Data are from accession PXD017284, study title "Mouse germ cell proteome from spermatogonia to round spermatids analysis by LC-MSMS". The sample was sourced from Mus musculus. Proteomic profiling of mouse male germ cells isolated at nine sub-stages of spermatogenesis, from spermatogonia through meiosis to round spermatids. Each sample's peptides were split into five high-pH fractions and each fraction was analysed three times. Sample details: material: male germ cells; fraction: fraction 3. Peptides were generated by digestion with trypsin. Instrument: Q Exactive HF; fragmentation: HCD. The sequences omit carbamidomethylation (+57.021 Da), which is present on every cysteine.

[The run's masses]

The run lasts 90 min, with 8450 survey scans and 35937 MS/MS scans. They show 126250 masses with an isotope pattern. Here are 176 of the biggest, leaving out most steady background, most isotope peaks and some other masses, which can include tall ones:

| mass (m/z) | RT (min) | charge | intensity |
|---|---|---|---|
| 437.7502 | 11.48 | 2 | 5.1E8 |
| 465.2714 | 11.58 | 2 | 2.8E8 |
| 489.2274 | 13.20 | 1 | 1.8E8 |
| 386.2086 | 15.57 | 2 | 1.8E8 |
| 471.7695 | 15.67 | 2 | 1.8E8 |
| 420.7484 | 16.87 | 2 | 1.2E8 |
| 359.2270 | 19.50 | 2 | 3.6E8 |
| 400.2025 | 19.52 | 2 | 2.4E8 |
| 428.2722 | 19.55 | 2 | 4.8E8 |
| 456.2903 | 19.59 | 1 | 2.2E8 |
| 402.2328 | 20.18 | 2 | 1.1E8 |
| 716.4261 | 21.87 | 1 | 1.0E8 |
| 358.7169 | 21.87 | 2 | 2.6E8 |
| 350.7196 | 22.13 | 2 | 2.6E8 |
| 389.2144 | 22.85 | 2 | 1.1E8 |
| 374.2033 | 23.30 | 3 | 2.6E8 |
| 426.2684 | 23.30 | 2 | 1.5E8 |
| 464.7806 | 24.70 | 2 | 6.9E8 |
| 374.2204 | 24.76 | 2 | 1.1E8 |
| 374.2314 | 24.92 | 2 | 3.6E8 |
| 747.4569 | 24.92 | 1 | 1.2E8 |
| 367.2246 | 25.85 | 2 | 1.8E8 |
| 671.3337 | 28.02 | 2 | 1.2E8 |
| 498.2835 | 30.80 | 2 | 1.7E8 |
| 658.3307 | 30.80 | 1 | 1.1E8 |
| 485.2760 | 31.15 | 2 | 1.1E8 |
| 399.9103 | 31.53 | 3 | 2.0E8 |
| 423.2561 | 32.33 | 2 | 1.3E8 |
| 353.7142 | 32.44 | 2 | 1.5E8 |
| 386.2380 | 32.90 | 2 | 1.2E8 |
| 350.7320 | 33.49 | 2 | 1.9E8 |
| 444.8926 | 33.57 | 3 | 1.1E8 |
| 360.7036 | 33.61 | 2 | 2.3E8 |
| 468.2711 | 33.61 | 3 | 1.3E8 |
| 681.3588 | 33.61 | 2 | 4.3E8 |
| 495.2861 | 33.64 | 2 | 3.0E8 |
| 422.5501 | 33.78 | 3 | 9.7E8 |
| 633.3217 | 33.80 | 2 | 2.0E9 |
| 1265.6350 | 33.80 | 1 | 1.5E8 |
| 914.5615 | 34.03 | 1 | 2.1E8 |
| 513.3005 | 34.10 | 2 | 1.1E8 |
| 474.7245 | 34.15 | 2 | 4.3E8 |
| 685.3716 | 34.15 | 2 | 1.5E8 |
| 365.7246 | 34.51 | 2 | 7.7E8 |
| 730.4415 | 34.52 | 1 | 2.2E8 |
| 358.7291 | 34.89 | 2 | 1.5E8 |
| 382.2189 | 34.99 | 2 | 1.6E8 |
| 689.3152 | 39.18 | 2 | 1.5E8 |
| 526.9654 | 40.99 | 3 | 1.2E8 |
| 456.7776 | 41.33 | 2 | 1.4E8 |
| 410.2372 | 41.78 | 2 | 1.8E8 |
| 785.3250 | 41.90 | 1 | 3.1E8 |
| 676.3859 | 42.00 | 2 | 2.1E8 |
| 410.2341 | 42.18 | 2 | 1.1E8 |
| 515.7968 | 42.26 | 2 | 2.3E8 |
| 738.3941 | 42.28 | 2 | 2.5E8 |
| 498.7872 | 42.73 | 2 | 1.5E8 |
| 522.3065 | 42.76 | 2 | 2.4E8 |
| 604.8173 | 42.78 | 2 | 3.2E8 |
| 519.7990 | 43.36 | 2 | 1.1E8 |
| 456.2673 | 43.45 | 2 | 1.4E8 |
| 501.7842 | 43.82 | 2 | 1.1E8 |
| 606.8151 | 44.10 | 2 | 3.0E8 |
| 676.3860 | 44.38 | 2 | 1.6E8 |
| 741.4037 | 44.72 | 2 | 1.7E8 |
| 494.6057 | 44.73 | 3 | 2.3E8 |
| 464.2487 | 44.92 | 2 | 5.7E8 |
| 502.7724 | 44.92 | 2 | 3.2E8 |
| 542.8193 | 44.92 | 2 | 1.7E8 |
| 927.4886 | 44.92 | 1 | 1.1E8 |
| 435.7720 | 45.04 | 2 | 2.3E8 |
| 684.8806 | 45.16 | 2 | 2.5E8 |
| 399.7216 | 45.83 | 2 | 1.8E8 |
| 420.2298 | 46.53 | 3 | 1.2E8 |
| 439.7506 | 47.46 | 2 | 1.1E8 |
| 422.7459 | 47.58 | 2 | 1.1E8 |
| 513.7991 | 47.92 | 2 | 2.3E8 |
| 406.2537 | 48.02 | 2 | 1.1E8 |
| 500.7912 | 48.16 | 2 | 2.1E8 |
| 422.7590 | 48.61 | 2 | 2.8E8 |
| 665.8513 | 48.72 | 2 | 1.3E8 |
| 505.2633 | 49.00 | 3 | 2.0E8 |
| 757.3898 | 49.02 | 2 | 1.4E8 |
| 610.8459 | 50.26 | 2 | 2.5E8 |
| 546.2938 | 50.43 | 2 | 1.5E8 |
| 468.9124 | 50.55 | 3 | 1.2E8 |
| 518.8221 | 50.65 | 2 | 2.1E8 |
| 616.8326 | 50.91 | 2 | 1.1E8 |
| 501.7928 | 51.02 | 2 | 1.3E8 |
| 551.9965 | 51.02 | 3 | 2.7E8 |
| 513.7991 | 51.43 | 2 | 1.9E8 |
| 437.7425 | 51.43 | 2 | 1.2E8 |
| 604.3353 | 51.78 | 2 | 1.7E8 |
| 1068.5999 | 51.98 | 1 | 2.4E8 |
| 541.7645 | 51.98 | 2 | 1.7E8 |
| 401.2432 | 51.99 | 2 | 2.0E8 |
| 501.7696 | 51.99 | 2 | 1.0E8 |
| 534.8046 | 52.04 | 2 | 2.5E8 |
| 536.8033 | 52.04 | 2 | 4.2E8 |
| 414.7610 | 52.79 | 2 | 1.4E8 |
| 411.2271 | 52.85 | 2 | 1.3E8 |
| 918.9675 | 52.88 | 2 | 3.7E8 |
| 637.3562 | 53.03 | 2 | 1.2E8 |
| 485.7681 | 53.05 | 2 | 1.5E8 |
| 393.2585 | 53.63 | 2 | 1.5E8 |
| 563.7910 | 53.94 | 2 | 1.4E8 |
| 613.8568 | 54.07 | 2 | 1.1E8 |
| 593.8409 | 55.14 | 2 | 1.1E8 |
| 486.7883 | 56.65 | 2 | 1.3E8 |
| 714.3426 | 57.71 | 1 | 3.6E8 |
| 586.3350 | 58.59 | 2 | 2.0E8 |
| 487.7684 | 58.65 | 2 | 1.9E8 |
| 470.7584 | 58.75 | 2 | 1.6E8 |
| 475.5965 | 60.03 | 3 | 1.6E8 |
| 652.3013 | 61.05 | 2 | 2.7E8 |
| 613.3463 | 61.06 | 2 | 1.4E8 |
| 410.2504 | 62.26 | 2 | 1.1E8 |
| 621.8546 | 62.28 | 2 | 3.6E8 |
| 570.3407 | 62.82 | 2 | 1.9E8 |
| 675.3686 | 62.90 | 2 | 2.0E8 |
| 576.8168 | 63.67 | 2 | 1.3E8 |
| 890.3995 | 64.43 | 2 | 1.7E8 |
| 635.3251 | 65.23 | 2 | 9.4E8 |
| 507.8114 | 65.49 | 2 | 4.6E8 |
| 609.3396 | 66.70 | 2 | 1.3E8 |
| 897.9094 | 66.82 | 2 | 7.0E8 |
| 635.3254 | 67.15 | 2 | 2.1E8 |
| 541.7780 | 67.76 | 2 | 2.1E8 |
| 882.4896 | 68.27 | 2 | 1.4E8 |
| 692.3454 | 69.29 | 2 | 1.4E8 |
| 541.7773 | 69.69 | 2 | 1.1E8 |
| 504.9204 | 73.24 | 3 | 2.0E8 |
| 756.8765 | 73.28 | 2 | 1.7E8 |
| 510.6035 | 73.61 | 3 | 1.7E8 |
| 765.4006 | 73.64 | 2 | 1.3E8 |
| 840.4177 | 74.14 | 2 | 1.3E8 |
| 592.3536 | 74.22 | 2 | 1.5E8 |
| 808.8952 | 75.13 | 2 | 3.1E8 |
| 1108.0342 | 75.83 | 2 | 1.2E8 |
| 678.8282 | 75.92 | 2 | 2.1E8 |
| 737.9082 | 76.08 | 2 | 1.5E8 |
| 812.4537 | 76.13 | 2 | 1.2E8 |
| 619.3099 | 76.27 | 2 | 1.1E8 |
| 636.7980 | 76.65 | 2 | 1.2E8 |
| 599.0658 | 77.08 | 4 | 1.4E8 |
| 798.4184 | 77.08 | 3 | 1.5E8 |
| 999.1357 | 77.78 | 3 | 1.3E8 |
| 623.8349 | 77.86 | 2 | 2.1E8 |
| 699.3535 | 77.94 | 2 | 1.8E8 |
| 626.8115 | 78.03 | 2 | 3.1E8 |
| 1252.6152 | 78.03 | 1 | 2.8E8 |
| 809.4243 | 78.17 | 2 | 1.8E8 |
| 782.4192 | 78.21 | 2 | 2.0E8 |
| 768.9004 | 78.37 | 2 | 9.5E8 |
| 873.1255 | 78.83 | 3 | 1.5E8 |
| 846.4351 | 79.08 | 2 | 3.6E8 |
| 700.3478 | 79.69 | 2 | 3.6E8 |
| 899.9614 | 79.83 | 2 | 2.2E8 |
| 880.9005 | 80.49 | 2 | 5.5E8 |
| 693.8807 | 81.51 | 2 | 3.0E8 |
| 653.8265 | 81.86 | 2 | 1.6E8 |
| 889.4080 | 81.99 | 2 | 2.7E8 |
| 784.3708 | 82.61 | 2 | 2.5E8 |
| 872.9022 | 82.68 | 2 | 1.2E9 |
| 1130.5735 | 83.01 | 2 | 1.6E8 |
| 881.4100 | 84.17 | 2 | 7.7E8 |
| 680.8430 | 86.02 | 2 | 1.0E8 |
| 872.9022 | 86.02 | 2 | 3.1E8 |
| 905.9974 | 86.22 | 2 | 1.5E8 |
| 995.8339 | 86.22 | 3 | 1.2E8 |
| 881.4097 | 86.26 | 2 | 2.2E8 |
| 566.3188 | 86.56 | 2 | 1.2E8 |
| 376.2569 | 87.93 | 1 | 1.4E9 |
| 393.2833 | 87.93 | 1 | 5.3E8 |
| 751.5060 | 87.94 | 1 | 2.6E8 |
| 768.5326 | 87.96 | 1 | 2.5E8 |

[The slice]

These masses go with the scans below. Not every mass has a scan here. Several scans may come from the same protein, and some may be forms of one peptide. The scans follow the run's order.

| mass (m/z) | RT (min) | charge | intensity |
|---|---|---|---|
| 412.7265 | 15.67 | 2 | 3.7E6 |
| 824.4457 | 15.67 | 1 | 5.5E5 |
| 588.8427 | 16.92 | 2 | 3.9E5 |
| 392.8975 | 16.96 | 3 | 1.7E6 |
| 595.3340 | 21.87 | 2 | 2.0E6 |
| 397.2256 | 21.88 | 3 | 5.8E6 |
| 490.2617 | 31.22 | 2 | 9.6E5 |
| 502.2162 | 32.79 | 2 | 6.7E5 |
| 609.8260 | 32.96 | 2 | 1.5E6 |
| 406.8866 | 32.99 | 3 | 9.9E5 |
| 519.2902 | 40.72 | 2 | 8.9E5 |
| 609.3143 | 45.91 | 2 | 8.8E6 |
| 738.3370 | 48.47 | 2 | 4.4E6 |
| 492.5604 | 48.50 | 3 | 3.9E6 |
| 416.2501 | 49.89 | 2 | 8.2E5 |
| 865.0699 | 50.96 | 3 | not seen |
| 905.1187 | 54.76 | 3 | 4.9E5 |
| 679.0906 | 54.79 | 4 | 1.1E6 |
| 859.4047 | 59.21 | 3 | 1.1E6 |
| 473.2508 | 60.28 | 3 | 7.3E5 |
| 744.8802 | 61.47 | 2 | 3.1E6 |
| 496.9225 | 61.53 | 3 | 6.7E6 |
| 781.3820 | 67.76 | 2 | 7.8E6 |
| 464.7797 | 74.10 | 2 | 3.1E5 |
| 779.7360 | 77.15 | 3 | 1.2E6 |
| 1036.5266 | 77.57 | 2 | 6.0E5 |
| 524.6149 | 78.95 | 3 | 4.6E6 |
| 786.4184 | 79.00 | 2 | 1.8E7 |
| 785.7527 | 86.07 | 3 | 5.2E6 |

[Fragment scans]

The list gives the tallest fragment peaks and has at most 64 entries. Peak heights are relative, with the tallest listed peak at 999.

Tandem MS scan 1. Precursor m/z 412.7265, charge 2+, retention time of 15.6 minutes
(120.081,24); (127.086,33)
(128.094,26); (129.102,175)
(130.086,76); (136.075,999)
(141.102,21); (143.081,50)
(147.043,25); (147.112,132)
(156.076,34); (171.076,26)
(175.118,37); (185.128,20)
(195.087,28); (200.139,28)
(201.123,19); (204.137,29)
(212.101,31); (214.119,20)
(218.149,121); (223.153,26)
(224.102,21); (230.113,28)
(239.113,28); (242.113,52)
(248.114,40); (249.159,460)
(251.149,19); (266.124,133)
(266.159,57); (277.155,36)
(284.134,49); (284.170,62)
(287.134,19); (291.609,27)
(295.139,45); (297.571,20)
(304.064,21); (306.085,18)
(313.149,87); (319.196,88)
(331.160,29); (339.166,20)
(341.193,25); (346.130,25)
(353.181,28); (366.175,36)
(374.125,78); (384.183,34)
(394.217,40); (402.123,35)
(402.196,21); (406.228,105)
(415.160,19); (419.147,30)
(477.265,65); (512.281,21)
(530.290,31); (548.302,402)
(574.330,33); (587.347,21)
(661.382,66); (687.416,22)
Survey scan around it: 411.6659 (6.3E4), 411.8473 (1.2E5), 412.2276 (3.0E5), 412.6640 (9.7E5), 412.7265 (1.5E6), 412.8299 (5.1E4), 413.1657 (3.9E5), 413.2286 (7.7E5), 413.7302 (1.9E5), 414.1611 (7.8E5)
Matches:
1. YIAASTAK, 99%
From: tRNA (guanine(27)-N(2))-dimethyltransferase (Trmt1l, A2RSY6)
Marked peaks:
mz,ion
136.08,imm(Y)
249.16,a2
548.30,y6
129.10,y1-H2O
147.11,y1
218.15,y2
406.23,y4
319.20,y3
130.09,y1-NH3
661.38,y7
477.27,y5
143.08,internal AA
277.16,b2
212.10,internal AAS-H2O
530.29,y6-H2O
331.16,internal AAST
230.11,internal AAS
200.14,y2-H2O
185.13,internal IA
201.12,y2-NH3

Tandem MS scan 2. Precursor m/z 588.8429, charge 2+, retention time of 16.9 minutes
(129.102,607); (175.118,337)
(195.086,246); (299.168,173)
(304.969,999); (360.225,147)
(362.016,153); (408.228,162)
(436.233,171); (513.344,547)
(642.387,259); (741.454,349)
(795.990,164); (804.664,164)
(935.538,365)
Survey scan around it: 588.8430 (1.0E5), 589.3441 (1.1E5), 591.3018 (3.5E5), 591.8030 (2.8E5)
Matches:
1. LQGHVEPLRK, 99%
From: E3 ubiquitin-protein ligase TRIM41 (Trim41, Q5NCC3)
Marked peaks:
mz,ion
129.10,y1-H2O
513.34,y4
935.54,y8
741.45,y6
642.39,y5
299.17,b3
436.23,b4
408.23,a4

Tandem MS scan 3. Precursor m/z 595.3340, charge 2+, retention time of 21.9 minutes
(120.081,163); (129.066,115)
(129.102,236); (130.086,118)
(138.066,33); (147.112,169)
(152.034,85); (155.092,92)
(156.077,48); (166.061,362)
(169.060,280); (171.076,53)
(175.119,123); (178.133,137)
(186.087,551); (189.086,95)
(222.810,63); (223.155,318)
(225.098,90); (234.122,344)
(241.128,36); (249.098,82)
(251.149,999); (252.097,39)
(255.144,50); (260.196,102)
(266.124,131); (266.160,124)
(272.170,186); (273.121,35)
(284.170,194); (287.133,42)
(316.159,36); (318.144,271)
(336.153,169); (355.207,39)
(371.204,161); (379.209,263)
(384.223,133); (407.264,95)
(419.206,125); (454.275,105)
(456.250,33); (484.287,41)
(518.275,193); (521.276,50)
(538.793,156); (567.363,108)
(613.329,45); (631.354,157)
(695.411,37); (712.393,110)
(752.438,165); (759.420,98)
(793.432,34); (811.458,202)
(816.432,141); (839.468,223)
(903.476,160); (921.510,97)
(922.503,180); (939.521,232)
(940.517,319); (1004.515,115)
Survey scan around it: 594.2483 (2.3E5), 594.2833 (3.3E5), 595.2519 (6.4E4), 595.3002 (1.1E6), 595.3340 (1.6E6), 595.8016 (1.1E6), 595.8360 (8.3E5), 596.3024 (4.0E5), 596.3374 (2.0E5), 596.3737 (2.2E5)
Matches:
1. LHQVVELSHK, 99%
From: Mitotic checkpoint serine/threonine-protein kinase BUB1 (Bub1, O08901)
Marked peaks:
mz,ion
251.15,b2
223.16,a2
379.21,b3
129.10,y1-H2O
939.52,y8
811.46,y7
284.17,y2
922.50,y8-NH3
147.11,y1
371.20,y3
538.79,y9(2+)
266.16,y2-H2O
130.09,y1-NH3
712.39,y6
921.51,y8-H2O
613.33,y5
484.29,y4
Looks chimeric with: GQTSGQIVM[Oxidation]PR, 2+, precursor 595.30. Ions: y1 175.12, b2 186.09, y2 272.17, b3 287.13, y3 419.21, y4 518.28, y5 631.35, y6 759.42, y7 816.43, y9 1004.52

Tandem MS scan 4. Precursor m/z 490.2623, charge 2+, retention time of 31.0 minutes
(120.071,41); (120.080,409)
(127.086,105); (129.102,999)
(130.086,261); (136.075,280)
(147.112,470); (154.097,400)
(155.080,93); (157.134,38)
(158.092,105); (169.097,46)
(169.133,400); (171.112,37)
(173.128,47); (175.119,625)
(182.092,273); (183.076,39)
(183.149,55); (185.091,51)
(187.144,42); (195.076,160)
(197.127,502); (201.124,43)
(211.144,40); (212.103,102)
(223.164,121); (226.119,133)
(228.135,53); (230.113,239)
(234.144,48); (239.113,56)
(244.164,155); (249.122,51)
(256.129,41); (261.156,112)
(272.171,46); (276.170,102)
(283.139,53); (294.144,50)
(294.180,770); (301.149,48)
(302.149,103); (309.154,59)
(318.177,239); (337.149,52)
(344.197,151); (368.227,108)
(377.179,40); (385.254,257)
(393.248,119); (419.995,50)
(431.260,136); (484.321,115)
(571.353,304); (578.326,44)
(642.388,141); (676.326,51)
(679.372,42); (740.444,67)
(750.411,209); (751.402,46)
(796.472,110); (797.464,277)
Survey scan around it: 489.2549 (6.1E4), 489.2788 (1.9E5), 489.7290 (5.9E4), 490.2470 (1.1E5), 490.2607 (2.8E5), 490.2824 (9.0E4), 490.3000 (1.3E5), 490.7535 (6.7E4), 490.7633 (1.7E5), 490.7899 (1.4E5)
Matches:
1. TQATFLGNK, 99%
From: Nucleolus and neural progenitor protein (Nepro, Q8R2U2)
Marked peaks:
mz,ion
129.10,y1-H2O
147.11,y1
120.08,imm(F)
130.09,y1-NH3
230.11,b2
318.18,y3
750.41,y7
431.26,y4
261.16,y2
212.10,b2-H2O
283.14,b3-H2O
301.15,b3
578.33,y5
679.37,y6

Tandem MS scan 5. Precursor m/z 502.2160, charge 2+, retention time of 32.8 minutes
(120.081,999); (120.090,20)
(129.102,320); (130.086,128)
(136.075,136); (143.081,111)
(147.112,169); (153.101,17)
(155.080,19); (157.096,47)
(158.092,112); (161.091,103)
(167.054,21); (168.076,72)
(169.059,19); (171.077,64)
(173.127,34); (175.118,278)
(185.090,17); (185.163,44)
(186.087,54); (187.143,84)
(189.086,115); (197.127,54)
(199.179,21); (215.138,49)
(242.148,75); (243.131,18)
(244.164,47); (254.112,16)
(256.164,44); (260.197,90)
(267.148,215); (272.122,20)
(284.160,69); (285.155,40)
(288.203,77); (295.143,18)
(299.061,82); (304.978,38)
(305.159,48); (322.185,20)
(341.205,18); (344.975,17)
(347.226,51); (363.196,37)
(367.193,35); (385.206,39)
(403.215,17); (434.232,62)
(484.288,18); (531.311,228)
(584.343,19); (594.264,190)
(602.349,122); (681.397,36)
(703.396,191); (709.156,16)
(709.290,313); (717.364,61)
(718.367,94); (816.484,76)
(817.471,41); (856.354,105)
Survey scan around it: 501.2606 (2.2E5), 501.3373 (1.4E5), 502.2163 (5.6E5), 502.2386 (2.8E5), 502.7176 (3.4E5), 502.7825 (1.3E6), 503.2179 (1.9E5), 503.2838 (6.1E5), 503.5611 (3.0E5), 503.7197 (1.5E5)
Matches:
1. FFDCASTR, 99%
From: RecQ-mediated genome instability protein 1 (Rmi1, Q9D4G9)
Marked peaks:
mz,ion
120.08,imm(F)
709.29,y6
175.12,y1
267.15,a2
594.26,y5
158.09,y1-NH3
856.35,y7
434.23,y4
363.20,y3
295.14,b2
Looks chimeric with: STLTAPSSLK, 2+, precursor 502.78. Ions: y1 147.11, b2 189.09, y2 260.20, y3 347.23, b4 403.22, y5 531.31, y6 602.35, y7 703.40, y8 816.48

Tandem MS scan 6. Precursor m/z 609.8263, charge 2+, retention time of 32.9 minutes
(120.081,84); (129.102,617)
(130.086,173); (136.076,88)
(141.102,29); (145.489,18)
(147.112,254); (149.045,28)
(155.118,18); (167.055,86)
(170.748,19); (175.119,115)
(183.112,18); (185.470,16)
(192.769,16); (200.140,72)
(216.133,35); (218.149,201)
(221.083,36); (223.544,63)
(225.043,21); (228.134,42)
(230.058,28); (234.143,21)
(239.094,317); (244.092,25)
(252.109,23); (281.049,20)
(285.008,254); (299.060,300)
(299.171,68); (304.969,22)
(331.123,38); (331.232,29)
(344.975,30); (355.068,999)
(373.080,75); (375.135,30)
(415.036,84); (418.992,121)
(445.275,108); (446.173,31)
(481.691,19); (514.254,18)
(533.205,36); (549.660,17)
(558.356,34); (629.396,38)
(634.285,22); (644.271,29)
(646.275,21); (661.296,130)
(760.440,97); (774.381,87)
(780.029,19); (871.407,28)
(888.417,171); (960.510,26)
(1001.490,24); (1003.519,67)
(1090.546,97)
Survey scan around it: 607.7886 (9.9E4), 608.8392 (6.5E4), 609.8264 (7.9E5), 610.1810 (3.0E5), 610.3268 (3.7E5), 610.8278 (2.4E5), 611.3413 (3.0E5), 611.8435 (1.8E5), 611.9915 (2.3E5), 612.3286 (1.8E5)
Matches:
1. KSNEMAINLAK, 99%
From: tRNA (guanine(27)-N(2))-dimethyltransferase (Trmt1l, A2RSY6)
Marked peaks:
mz,ion
129.10,y1-H2O
147.11,y1
218.15,y2
130.09,y1-NH3
888.42,b8
661.30,b6
445.28,y4
1090.55,y10
760.44,y7
774.38,b7
200.14,y2-H2O
299.17,internal AIN
1003.52,y9
331.12,internal SNE
629.40,y6
216.13,b2
558.36,y5
644.27,b6-NH3
331.23,y3

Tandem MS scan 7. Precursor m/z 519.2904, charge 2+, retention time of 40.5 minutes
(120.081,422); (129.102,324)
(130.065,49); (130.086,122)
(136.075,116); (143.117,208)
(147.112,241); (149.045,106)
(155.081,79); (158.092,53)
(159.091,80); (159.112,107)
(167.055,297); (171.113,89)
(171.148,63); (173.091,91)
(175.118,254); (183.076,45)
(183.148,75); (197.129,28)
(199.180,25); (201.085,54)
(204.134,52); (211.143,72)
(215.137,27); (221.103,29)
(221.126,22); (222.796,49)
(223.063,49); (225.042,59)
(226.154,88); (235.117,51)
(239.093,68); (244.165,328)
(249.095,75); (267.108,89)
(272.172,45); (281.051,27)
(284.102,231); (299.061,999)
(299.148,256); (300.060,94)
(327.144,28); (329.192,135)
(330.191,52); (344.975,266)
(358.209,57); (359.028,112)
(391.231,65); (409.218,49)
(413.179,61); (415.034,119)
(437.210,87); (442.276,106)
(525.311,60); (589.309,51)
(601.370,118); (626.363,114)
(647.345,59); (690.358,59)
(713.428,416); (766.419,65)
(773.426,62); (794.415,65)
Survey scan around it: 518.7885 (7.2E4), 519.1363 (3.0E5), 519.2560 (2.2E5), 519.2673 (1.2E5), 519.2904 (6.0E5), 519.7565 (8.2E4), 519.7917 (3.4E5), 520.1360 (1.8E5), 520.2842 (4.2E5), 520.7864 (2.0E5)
Matches:
1. GLEHPLFPK, 99%
From: SLIT-ROBO Rho GTPase-activating protein 2 (Srgap2, Q91Z67)
Marked peaks:
mz,ion
120.08,imm(F)
244.17,y2
129.10,y1-H2O
147.11,y1
143.12,a2
130.09,y1-NH3
601.37,y5
171.11,b2
226.15,y2-H2O
437.21,b4
766.42,a7
391.23,y3
794.42,b7
647.35,b6
358.21,internal PLF
409.22,a4

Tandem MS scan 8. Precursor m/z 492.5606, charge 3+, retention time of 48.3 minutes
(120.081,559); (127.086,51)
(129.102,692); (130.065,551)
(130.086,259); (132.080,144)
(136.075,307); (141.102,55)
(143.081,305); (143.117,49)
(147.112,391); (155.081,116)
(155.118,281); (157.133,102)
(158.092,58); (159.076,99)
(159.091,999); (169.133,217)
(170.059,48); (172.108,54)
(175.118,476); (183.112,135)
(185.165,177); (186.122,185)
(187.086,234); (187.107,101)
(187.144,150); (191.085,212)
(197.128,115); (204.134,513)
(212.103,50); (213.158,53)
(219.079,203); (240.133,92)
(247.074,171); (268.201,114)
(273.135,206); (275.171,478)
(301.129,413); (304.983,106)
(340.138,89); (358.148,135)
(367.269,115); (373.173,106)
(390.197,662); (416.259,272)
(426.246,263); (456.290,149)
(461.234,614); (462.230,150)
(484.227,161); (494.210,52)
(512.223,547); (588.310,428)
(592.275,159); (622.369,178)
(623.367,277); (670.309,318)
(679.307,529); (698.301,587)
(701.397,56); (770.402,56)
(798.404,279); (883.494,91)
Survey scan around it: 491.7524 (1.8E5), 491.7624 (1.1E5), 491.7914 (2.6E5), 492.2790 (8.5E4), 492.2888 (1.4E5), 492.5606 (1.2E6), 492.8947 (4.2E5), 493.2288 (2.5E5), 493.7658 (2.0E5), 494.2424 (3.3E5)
Matches:
1. HYGPGWVSMAN[Deamidated]AGK, 99%
From: Peptidyl-prolyl cis-trans isomerase B (Ppib, P24369)
Marked peaks:
mz,ion
159.09,imm(W)
129.10,y1-H2O
390.20,y4
461.23,y5
698.30,b6
512.22,b5
679.31,y7
204.13,y2
275.17,y3
301.13,b2
147.11,y1
670.31,a6
136.08,imm(Y)
130.09,y1-NH3
187.09,y4-NH3(2+)
191.09,internal SM-CO
273.14,a2
219.08,internal SM
186.12,y2-H2O
484.23,a5
592.28,y6
358.15,b3
155.08,internal GP
373.17,y4-NH3
187.11,y2-NH3
340.14,b3-H2O
494.21,b5-H2O
127.09,internal GP-CO
212.10,internal GPG

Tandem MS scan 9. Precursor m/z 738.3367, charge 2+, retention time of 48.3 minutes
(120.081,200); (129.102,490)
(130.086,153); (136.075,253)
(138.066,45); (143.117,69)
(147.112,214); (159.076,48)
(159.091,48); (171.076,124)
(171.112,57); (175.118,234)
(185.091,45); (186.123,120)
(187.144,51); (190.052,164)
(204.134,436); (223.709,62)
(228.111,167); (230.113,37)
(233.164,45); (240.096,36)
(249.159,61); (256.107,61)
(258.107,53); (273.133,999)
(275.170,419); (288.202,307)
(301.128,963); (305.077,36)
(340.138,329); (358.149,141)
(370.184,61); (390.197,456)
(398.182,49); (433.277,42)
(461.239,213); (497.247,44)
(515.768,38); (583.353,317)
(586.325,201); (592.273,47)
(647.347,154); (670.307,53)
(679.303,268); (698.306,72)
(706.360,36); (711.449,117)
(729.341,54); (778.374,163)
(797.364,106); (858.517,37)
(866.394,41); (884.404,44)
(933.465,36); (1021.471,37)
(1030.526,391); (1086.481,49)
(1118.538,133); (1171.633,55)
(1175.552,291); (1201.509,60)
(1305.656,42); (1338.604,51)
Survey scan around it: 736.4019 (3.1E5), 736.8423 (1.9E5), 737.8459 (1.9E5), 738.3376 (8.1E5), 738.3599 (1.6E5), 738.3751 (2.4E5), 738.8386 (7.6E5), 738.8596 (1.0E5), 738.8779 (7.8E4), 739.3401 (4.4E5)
Same neutral mass as scan 8, in a different charge state and at about the same time. Shared peaks include that scan's b6, y1, y2, y3, y4, y5, y6 and y7.
Matches:
1. HYGPGWVSMAN[Deamidated]AGK, 99%
From: Peptidyl-prolyl cis-trans isomerase B (Ppib, P24369)
Marked peaks:
mz,ion
273.13,a2
301.13,b2
129.10,y1-H2O
390.20,y4
204.13,y2
275.17,y3
340.14,b3-H2O
1175.55,y12
679.30,y7
136.08,imm(Y)
147.11,y1
461.24,y5
778.37,y8
130.09,y1-NH3
358.15,b3
1118.54,y11
186.12,y2-H2O
797.36,b7
698.31,b6
1201.51,b11
729.34,p-H2O(2+)
670.31,a6
258.11,internal AN[Deamidated]A
1338.60,y13
398.18,internal GPGW
1086.48,b10
159.09,imm(W)
592.27,y6
884.40,b8
866.39,b8-H2O
1021.47,y10

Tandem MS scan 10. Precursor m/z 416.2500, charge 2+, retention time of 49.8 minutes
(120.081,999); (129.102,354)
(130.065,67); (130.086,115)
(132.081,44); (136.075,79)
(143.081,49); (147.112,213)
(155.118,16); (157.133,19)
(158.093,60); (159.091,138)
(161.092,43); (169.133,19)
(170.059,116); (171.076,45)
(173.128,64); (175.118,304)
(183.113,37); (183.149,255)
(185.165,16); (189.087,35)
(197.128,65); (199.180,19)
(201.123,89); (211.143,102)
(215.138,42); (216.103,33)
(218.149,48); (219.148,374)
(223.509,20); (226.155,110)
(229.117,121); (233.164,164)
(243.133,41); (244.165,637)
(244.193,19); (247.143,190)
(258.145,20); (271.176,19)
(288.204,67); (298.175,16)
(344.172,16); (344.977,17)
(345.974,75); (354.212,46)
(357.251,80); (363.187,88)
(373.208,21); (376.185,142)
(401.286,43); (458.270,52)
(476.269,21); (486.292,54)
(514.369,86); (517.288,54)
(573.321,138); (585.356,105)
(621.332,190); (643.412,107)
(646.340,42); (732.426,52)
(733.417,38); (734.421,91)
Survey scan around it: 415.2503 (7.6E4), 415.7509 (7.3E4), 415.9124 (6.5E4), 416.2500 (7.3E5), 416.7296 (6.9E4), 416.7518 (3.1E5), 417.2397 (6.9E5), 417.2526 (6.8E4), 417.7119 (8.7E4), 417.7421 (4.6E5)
Matches:
1. VFVEIPK, 99%
From: GDNF-inducible zinc finger protein 1 (Gzf1, Q4VBD9)
Marked peaks:
mz,ion
120.08,imm(F)
244.17,y2
219.15,a2
129.10,y1-H2O
183.15,internal IP-CO
147.11,y1
247.14,b2
376.19,internal FVE
229.12,internal VE
130.09,y1-NH3
226.16,y2-H2O
585.36,y5
211.14,internal IP
201.12,internal VE-CO
357.25,y3
486.29,y4
732.43,y6
215.14,internal EI-CO
243.13,internal EI

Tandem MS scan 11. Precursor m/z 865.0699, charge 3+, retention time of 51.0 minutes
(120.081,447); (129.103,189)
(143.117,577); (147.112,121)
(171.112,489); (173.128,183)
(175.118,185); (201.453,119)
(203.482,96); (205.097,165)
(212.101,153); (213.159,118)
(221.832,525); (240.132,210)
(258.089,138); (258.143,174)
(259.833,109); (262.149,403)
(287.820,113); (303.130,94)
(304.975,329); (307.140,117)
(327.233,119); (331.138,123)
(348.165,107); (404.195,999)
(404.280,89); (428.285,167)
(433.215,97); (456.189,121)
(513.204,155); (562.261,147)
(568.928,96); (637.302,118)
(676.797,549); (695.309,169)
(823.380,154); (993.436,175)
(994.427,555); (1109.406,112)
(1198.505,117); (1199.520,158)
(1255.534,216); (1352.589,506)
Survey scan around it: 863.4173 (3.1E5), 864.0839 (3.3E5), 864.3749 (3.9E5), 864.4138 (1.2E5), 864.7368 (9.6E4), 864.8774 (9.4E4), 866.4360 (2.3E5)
Matches:
1. VASINDFHTTPNTSLGM[Oxidation]VQ[Deamidated]GTPCK picked at isotope +1, 45%
2. VASINDFHTTPN[Deamidated]TSLGM[Oxidation]VQGTPCK picked at isotope +1, 25%
3. VASIN[Deamidated]DFHTTPNTSLGM[Oxidation]VQGTPCK picked at isotope +1, 15%
From: Mitotic checkpoint serine/threonine-protein kinase BUB1 (Bub1, O08901)
Marked peaks (top candidate):
mz,ion
404.20,y3
143.12,a2
994.43,y9
171.11,b2
120.08,imm(F)
240.13,b3-H2O
129.10,y1-H2O
258.14,b3
562.26,y5
147.11,y1
307.14,y2
303.13,internal NTS

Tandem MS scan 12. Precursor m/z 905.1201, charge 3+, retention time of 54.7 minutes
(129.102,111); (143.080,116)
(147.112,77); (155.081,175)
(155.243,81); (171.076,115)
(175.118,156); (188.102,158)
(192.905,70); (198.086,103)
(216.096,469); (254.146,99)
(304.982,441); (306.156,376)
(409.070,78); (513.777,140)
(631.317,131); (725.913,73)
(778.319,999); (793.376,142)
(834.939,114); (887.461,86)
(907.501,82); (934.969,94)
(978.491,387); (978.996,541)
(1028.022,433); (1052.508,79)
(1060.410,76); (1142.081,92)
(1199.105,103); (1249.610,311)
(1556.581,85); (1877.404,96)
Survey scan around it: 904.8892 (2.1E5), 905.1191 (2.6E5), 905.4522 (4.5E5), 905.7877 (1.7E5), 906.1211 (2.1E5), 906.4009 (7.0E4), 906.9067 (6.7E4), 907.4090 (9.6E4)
Matches:
1. NTTNDLVSAETQSTPKPWEVRPSR, 90%
From: RecQ-mediated genome instability protein 1 (Rmi1, Q9D4G9)
Marked peaks:
mz,ion
979.00,y17(2+)+i
216.10,b2
1028.02,y18(2+)
978.49,y17(2+)
1249.61,y22(2+)
188.10,a2
175.12,y1
513.78,y8(2+)
834.94,y14(2+)
198.09,b2-H2O
1199.11,y21(2+)
934.97,y16(2+)
1142.08,y20(2+)

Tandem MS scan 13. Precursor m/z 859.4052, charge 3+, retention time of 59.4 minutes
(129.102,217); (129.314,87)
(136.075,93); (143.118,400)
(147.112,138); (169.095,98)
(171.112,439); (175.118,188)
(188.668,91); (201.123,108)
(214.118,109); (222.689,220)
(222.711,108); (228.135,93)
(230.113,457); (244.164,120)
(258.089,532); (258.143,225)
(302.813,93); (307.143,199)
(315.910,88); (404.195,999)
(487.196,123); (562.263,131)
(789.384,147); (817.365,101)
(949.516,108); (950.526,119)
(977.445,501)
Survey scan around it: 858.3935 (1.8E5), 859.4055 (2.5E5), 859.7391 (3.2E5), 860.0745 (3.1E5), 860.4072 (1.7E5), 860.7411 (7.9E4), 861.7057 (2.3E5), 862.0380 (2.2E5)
Matches:
1. VASINDFHTTPN[Deamidated]TSLGMVQGTPCK, 50%
2. VASIN[Deamidated]DFHTTPNTSLGMVQGTPCK, 35%
From: Mitotic checkpoint serine/threonine-protein kinase BUB1 (Bub1, O08901)
Marked peaks (top candidate):
mz,ion
404.20,y3
258.09,internal PC
977.45,y9
171.11,b2
143.12,a2
258.14,b3
129.10,y1-H2O
307.14,y2
789.38,y7
147.11,y1
562.26,y5
201.12,internal SI
228.14,internal IN

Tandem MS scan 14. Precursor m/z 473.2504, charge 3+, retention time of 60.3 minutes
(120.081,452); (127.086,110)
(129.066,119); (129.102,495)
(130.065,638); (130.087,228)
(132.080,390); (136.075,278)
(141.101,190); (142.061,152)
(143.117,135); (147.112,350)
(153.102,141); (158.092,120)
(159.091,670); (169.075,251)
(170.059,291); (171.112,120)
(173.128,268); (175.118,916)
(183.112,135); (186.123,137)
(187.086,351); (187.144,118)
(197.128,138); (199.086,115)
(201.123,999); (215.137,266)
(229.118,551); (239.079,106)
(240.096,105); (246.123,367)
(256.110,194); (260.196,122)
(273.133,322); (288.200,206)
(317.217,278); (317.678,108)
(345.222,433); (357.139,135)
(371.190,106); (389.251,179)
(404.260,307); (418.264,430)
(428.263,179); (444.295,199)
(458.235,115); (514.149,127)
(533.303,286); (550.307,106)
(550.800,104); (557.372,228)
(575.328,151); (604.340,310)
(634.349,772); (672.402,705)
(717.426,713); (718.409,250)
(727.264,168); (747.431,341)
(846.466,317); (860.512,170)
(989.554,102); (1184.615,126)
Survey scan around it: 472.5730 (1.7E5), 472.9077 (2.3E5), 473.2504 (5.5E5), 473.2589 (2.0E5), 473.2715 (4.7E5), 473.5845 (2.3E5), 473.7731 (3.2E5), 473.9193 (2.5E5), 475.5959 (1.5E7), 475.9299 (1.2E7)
Matches:
1. NWQELLTETKR, 99%
From: Synaptonemal complex central element protein 3 (Syce3, B5KM66)
Marked peaks:
mz,ion
175.12,y1
634.35,y5
159.09,imm(W)
747.43,y6
273.13,a2
404.26,y3
533.30,y4
860.51,y7
158.09,y1-NH3
317.68,y5(2+)
371.19,internal QEL
550.31,y9-H2O(2+)
550.80,y9-NH3(2+)
989.55,y8
Looks chimeric with: VELWTGIK, 2+, precursor 473.27. Ions: y1 147.11, b2 229.12, y2 260.20, y3 317.22, y4 418.26, y5 604.34, y6 717.43, y7 846.47

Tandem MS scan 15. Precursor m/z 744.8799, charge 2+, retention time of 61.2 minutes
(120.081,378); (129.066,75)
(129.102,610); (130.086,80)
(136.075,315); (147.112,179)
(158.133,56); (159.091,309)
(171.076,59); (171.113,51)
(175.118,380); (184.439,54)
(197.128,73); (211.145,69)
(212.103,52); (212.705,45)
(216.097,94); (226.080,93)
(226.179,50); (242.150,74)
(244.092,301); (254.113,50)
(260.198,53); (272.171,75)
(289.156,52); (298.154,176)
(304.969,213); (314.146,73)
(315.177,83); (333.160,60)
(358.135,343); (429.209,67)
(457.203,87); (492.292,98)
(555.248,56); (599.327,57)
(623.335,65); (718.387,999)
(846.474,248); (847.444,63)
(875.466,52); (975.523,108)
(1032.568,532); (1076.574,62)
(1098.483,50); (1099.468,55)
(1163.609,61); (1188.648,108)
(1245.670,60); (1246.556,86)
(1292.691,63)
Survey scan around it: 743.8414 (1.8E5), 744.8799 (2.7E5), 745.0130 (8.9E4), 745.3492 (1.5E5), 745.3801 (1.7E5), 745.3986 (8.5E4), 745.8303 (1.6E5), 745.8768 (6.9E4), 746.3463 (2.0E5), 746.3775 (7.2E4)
Matches:
1. NEGGVWKPEGLFR, 99%
From: Mitotic checkpoint serine/threonine-protein kinase BUB1 (Bub1, O08901)
Marked peaks:
mz,ion
718.39,y6
1032.57,y8
175.12,y1
120.08,imm(F)
358.14,b4
159.09,imm(W)
244.09,b2
846.47,y7
1188.65,y10
492.29,y4
216.10,a2
226.08,b2-H2O
457.20,b5
429.21,a5
623.34,y11(2+)
1245.67,y11
171.11,internal GL

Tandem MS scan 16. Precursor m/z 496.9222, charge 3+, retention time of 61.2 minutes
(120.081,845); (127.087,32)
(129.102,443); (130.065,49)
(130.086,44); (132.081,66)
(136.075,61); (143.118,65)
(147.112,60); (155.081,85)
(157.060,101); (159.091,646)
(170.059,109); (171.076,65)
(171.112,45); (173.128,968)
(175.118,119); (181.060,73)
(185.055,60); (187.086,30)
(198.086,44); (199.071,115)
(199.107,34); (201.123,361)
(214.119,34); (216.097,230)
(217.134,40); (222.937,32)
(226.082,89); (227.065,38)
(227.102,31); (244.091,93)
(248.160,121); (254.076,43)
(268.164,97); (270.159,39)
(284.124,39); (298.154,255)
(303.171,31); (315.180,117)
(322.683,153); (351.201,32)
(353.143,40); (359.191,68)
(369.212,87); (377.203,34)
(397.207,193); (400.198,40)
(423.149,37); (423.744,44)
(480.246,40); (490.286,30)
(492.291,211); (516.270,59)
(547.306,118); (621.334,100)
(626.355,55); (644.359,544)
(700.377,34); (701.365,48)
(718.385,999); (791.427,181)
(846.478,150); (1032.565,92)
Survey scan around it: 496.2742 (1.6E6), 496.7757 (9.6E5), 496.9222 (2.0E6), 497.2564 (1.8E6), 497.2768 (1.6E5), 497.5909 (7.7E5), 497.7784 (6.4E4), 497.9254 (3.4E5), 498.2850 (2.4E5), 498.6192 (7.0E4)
Same neutral mass as scan 15, at another charge and at about the same time. The peaks in common include that scan's b2, y1, y4, y6, y7 and y8.
Matches:
1. NEGGVWKPEGLFR, 99%
From: Mitotic checkpoint serine/threonine-protein kinase BUB1 (Bub1, O08901)
Marked peaks:
mz,ion
718.39,y6
120.08,imm(F)
159.09,imm(W)
216.10,a2
492.29,y4
397.21,internal PEGL
846.48,y7
175.12,y1
315.18,internal WK
621.33,y5
244.09,b2
1032.57,y8
226.08,b2-H2O
143.12,internal GL-CO
701.37,y6-NH3
171.11,internal GL
423.74,y7(2+)
400.20,internal GGVW
284.12,internal PEG
227.07,b2-NH3
214.12,internal GGV
700.38,y6-H2O
199.11,internal PE-CO
227.10,internal PE
Looks chimeric with: SLFPGLETK, 2+, precursor 496.27. Ions: y1 147.11, b2 201.12, y2 248.16, y3 377.20, y4 490.29, y5 547.31, y6 644.36, y7 791.43

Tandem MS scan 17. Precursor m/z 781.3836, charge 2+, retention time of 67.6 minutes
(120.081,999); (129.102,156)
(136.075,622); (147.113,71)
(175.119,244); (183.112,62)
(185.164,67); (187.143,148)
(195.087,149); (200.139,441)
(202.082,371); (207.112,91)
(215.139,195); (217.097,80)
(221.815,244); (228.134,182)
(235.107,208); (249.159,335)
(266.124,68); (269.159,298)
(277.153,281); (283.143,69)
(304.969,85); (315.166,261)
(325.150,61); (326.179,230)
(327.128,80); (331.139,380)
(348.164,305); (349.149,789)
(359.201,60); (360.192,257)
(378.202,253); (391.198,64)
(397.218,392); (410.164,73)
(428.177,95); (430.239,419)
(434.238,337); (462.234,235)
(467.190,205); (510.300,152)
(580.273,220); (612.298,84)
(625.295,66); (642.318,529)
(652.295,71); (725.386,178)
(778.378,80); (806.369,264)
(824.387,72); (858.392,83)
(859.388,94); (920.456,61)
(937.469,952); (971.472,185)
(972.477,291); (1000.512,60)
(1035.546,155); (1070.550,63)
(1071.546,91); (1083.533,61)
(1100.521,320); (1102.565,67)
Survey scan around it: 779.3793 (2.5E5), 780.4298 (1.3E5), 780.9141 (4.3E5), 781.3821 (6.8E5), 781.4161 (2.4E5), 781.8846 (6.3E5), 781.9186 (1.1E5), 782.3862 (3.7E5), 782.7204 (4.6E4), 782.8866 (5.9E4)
Matches:
1. FSNLYPDNTLAGHI, 99%
From: Lanosterol synthase (Lss, Q8BLN5)
Marked peaks:
mz,ion
120.08,imm(F)
937.47,y9
349.15,b3
136.08,imm(Y)
200.14,internal NL-CO
397.22,y4
331.14,b3-H2O
202.08,internal SN
434.24,a4
1100.52,y10
269.16,y2
315.17,internal SNL
462.23,b4
326.18,y3
235.11,b2
215.14,internal TL
228.13,internal NL
725.39,y7
510.30,y5
195.09,internal GH
187.14,internal TL-CO
428.18,internal PDNT
207.11,a2
612.30,internal PDNTLA
217.10,b2-H2O
327.13,internal PDN
266.12,internal AGH
625.30,b5
391.20,internal NLY
Looks chimeric with: LYTLVLTDPDAPSR, 2+, precursor 780.91. Ions: y1 175.12, b2 277.15, y3 359.20, b3 378.20, y4 430.24, y6 642.32, y8 858.39, y9 971.47

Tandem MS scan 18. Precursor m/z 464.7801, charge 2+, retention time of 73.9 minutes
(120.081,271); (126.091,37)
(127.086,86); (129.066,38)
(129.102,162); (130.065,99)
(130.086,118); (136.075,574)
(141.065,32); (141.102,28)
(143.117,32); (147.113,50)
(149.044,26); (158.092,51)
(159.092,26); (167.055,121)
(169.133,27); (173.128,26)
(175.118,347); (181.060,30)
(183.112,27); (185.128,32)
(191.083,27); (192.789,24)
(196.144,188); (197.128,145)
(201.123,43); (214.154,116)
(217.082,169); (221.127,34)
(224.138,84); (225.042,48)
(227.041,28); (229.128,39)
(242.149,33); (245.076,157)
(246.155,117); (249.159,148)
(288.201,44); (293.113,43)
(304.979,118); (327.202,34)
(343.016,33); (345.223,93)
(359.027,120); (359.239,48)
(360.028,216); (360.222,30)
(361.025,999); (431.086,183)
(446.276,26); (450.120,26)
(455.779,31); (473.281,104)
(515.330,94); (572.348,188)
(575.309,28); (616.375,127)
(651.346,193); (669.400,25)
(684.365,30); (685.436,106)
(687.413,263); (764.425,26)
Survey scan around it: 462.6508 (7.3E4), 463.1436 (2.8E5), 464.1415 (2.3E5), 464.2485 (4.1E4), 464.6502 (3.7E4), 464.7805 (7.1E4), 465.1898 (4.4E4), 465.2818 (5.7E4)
Matches:
1. KDIGNIIR, 85%
From: Olfactory receptor 509 (Or10ab5, Q8VF20)
Marked peaks:
mz,ion
175.12,y1
572.35,y5
685.44,y6
515.33,y4
158.09,y1-NH3
288.20,y2
455.78,p-H2O(2+)

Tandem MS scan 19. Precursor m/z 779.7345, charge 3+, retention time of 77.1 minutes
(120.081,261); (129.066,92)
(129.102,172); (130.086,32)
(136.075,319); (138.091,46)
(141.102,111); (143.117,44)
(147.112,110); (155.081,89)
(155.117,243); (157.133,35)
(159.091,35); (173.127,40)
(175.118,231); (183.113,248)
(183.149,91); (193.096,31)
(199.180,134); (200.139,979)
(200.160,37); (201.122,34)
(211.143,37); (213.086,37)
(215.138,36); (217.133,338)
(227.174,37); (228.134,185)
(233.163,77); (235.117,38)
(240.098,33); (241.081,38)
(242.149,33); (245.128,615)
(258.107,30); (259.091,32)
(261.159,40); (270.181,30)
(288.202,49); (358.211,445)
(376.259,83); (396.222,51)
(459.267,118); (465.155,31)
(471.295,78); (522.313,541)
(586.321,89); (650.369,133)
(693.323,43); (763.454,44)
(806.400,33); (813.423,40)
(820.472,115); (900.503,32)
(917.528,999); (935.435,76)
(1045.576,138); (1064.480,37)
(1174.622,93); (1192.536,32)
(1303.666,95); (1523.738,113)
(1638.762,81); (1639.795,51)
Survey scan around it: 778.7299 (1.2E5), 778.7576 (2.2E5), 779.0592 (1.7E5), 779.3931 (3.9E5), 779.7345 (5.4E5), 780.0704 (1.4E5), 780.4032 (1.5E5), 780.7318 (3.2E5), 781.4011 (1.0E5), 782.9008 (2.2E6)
Matches:
1. NLPFLIDGYEEQPGLQPHIR picked at isotope +1, 95%
From: Tetratricopeptide repeat domain 13 (Ttc13, A0A1L1SSC7)
Marked peaks:
mz,ion
917.53,y8
200.14,a2
245.13,internal PF
522.31,y4
358.21,internal LPF
217.13,internal PF-CO
136.08,imm(Y)
120.08,imm(F)
175.12,y1
228.13,b2
1045.58,y9
199.18,internal LI-CO
650.37,y5
459.27,y8(2+)
820.47,y7
1523.74,y13
1303.67,y11
1174.62,y10
183.15,internal LP-CO
586.32,internal PFLID
155.08,internal PG
1638.76,y14
471.30,internal LPFL
233.16,internal FL-CO
396.22,internal QPGL
288.20,y2
763.45,y6
261.16,internal FL
241.08,internal EE-H2O
235.12,internal PH
227.17,internal LI
211.14,internal LP
240.10,internal EQ-H2O
242.15,internal LQ
900.50,y8-NH3
259.09,internal EE
258.11,internal EQ

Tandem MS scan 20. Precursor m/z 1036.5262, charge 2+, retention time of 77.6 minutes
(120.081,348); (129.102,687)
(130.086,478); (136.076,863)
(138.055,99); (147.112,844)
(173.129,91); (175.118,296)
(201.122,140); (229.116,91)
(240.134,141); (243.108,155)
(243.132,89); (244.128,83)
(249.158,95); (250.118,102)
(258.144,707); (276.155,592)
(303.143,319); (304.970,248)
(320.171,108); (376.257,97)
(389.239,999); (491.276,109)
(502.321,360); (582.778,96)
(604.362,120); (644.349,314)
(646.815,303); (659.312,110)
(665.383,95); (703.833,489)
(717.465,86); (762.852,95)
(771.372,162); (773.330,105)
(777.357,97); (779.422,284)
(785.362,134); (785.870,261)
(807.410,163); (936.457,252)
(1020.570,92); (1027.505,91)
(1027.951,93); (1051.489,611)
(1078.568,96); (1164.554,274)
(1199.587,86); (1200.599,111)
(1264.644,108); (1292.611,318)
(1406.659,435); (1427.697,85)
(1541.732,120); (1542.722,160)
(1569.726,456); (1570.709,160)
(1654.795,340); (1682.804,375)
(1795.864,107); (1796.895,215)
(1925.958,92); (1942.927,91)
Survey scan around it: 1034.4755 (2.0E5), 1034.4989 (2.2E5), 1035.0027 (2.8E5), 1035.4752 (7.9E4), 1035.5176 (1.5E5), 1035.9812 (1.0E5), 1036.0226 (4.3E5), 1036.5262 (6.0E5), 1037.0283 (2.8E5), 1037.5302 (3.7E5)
Matches:
1. YRGPGIYEDLQNYILEK picked at isotope +1, 99%
From: Thioredoxin-related transmembrane protein 4 (Tmx4, Q8C0L0)
Marked peaks:
mz,ion
389.24,y3
136.08,imm(Y)
147.11,y1
258.14,y2-H2O
129.10,y1-H2O
1051.49,b9
276.16,y2
703.83,b12(2+)
130.09,y1-NH3
1569.73,b13
1406.66,b12
1682.80,b14
502.32,y4
303.14,b2-NH3
1292.61,b11
644.35,b6
646.82,b11(2+)
779.42,y6
1164.55,b10
785.87,b13(2+)+i
936.46,b8
807.41,b7
243.11,internal QN
201.12,internal DL-CO
785.36,b13(2+)
1541.73,a13
1264.64,y10
320.17,b2
1795.86,b15
582.78,b10(2+)
665.38,y5
1020.57,y8
229.12,internal DL
1027.51,p-NH3(2+)
243.13,internal LE
1427.70,y11

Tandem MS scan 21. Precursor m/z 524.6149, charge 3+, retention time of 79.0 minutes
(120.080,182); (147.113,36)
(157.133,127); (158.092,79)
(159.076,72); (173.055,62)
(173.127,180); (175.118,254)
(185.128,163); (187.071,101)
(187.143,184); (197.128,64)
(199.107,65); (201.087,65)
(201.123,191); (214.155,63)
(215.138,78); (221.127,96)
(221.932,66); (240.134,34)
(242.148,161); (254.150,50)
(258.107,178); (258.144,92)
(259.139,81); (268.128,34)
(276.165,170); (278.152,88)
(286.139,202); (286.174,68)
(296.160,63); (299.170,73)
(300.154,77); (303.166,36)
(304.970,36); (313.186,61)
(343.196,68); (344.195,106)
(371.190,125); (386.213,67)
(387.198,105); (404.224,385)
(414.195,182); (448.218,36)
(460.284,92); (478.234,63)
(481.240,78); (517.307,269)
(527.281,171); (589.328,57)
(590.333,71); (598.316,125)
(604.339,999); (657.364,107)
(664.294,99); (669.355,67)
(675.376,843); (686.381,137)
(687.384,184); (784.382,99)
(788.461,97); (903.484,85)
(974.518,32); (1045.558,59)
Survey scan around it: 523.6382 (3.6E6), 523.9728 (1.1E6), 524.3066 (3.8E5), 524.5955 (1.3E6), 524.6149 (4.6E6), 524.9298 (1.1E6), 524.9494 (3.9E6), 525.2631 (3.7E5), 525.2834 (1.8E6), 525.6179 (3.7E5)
Matches:
1. DGLQLAADIASLQTR, 99%
From: Vacuolar ATPase assembly protein VMA22 (Vma22, Q8VE99)
Marked peaks:
mz,ion
604.34,y5
675.38,y6
404.22,y3
517.31,y4
175.12,y1
286.14,b3
201.12,internal SL
414.20,b4
173.13,internal SL-CO
258.11,internal AAD
527.28,b5
276.17,y2
185.13,internal LA
242.15,internal LQ
157.13,internal LA-CO
371.19,internal LAAD
598.32,b6
657.36,y6-H2O
387.20,y3-NH3
187.07,internal AD
784.38,b8
788.46,y7
258.14,a3
903.48,y8
259.14,y2-NH3
158.09,y1-NH3
300.15,internal ADI
299.17,internal GLQ
159.08,internal AS
343.20,internal LQT
386.21,y3-H2O
669.36,b7
214.16,internal LQ-CO
173.06,b2
313.19,internal QLA
1045.56,y10
268.13,b3-H2O
974.52,y9
Looks chimeric with: TIAIIAEGIPEALTR, 3+, precursor 523.30. Ions: b2 215.14, b3 286.17, y4 460.28, y5 589.33, y6 686.38

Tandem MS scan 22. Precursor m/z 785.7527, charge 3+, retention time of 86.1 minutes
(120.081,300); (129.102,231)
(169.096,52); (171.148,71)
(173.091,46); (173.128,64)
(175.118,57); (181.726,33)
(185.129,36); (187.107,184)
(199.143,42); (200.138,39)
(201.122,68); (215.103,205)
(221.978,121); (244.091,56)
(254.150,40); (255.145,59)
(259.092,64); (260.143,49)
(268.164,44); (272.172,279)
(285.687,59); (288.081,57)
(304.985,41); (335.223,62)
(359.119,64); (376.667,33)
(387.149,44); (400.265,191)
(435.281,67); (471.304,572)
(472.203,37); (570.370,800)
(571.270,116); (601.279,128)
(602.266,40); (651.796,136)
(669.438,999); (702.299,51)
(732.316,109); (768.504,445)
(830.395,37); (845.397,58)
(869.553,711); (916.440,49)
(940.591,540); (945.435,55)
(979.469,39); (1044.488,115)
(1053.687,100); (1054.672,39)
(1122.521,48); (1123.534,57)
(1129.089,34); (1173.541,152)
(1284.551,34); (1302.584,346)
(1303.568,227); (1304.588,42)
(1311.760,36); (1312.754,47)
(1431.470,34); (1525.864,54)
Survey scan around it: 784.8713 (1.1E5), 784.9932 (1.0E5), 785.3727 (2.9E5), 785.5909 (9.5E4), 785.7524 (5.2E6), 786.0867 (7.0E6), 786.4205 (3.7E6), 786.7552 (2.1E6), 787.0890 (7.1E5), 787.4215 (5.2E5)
Matches:
1. VDGDALMKDVEEIATVVVAKPR, 99%
From: Protein LLP homolog (Llph, Q9D945)
Marked peaks:
mz,ion
669.44,y6
570.37,y5
869.55,y8
471.30,y4
940.59,y9
768.50,y7
1302.58,b12
272.17,y2
215.10,b2
400.27,y3
187.11,a2
1173.54,b11
651.80,b12(2+)
571.27,b6
171.15,internal VV-CO
201.12,internal TV
435.28,y8(2+)
173.13,internal TV-CO
259.09,internal EE
359.12,internal DGDA
335.22,y6(2+)
255.15,y2-NH3
285.69,y5(2+)
288.08,internal DGD
175.12,y1
244.09,internal GDA
945.44,b9
1525.86,y14
260.14,internal MK
1312.75,y12+i
173.09,internal AT
387.15,b4
199.14,internal VV
200.14,internal AK
1311.76,y12
185.13,internal AL

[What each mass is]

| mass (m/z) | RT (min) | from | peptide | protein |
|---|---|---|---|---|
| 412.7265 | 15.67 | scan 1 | YIAASTAK | Trmt1l |
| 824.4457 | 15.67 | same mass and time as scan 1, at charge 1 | YIAASTAK | Trmt1l |
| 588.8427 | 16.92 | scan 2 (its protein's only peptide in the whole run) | LQGHVEPLRK | Trim41 (rests on one peptide) |
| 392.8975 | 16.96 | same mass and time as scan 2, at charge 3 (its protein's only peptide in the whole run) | LQGHVEPLRK | Trim41 (rests on one peptide) |
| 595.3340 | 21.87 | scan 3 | LHQVVELSHK | Bub1 |
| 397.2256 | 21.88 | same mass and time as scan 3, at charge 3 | LHQVVELSHK | Bub1 |
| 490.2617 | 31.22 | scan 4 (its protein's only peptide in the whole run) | TQATFLGNK | Nepro (rests on one peptide) |
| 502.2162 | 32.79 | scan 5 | FFDCASTR | Rmi1 |
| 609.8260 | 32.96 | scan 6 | KSNEMAINLAK | Trmt1l |
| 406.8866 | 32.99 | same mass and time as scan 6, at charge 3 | KSNEMAINLAK | Trmt1l |
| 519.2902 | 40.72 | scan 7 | GLEHPLFPK | Srgap2 |
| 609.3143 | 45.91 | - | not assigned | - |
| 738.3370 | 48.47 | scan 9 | HYGPGWVSMAN[Deamidated]AGK | Ppib |
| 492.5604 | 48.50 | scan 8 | HYGPGWVSMAN[Deamidated]AGK | Ppib |
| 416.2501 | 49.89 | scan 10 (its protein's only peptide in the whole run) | VFVEIPK | Gzf1 (rests on one peptide) |
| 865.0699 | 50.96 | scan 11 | VASINDFHTTPNTSLGM[Oxidation]VQ[Deamidated]GTPCK picked at isotope +1 (uncertain) | Bub1 |
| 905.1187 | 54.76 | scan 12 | NTTNDLVSAETQSTPKPWEVRPSR | Rmi1 |
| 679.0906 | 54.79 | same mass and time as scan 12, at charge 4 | NTTNDLVSAETQSTPKPWEVRPSR | Rmi1 |
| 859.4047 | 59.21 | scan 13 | VASINDFHTTPN[Deamidated]TSLGMVQGTPCK (uncertain) | Bub1 |
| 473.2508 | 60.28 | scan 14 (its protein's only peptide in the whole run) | NWQELLTETKR | Syce3 (rests on one peptide) |
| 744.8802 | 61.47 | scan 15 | NEGGVWKPEGLFR | Bub1 |
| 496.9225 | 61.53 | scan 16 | NEGGVWKPEGLFR | Bub1 |
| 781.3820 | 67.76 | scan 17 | FSNLYPDNTLAGHI | Lss |
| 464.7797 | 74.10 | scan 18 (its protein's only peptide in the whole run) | KDIGNIIR | Or10ab5 (rests on one peptide) |
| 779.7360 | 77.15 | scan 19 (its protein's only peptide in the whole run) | NLPFLIDGYEEQPGLQPHIR picked at isotope +1 | Ttc13 (rests on one peptide) |
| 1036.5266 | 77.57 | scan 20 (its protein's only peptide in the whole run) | YRGPGIYEDLQNYILEK picked at isotope +1 | Tmx4 (rests on one peptide) |
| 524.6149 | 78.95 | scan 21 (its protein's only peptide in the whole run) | DGLQLAADIASLQTR | Vma22 (rests on one peptide) |
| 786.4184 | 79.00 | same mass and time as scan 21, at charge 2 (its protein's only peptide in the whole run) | DGLQLAADIASLQTR | Vma22 (rests on one peptide) |
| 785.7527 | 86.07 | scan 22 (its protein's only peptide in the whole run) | VDGDALMKDVEEIATVVVAKPR | Llph (rests on one peptide) |

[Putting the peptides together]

- Scans 1 and 6: 2 peptides of tRNA (guanine(27)-N(2))-dimethyltransferase (Trmt1l, A2RSY6). These scans cover residues 213-220 and 606-616 of its 728 residues.
- Scans 3, 11, 13, 15 and 16: 3 peptides of Mitotic checkpoint serine/threonine-protein kinase BUB1 (Bub1, O08901). These scans cover residues 299-308, 420-443 and 981-993 of its 1058 residues.
- Scans 5 and 12: 2 peptides of RecQ-mediated genome instability protein 1 (Rmi1, Q9D4G9). These scans cover residues 110-133 and 388-395 of its 616 residues.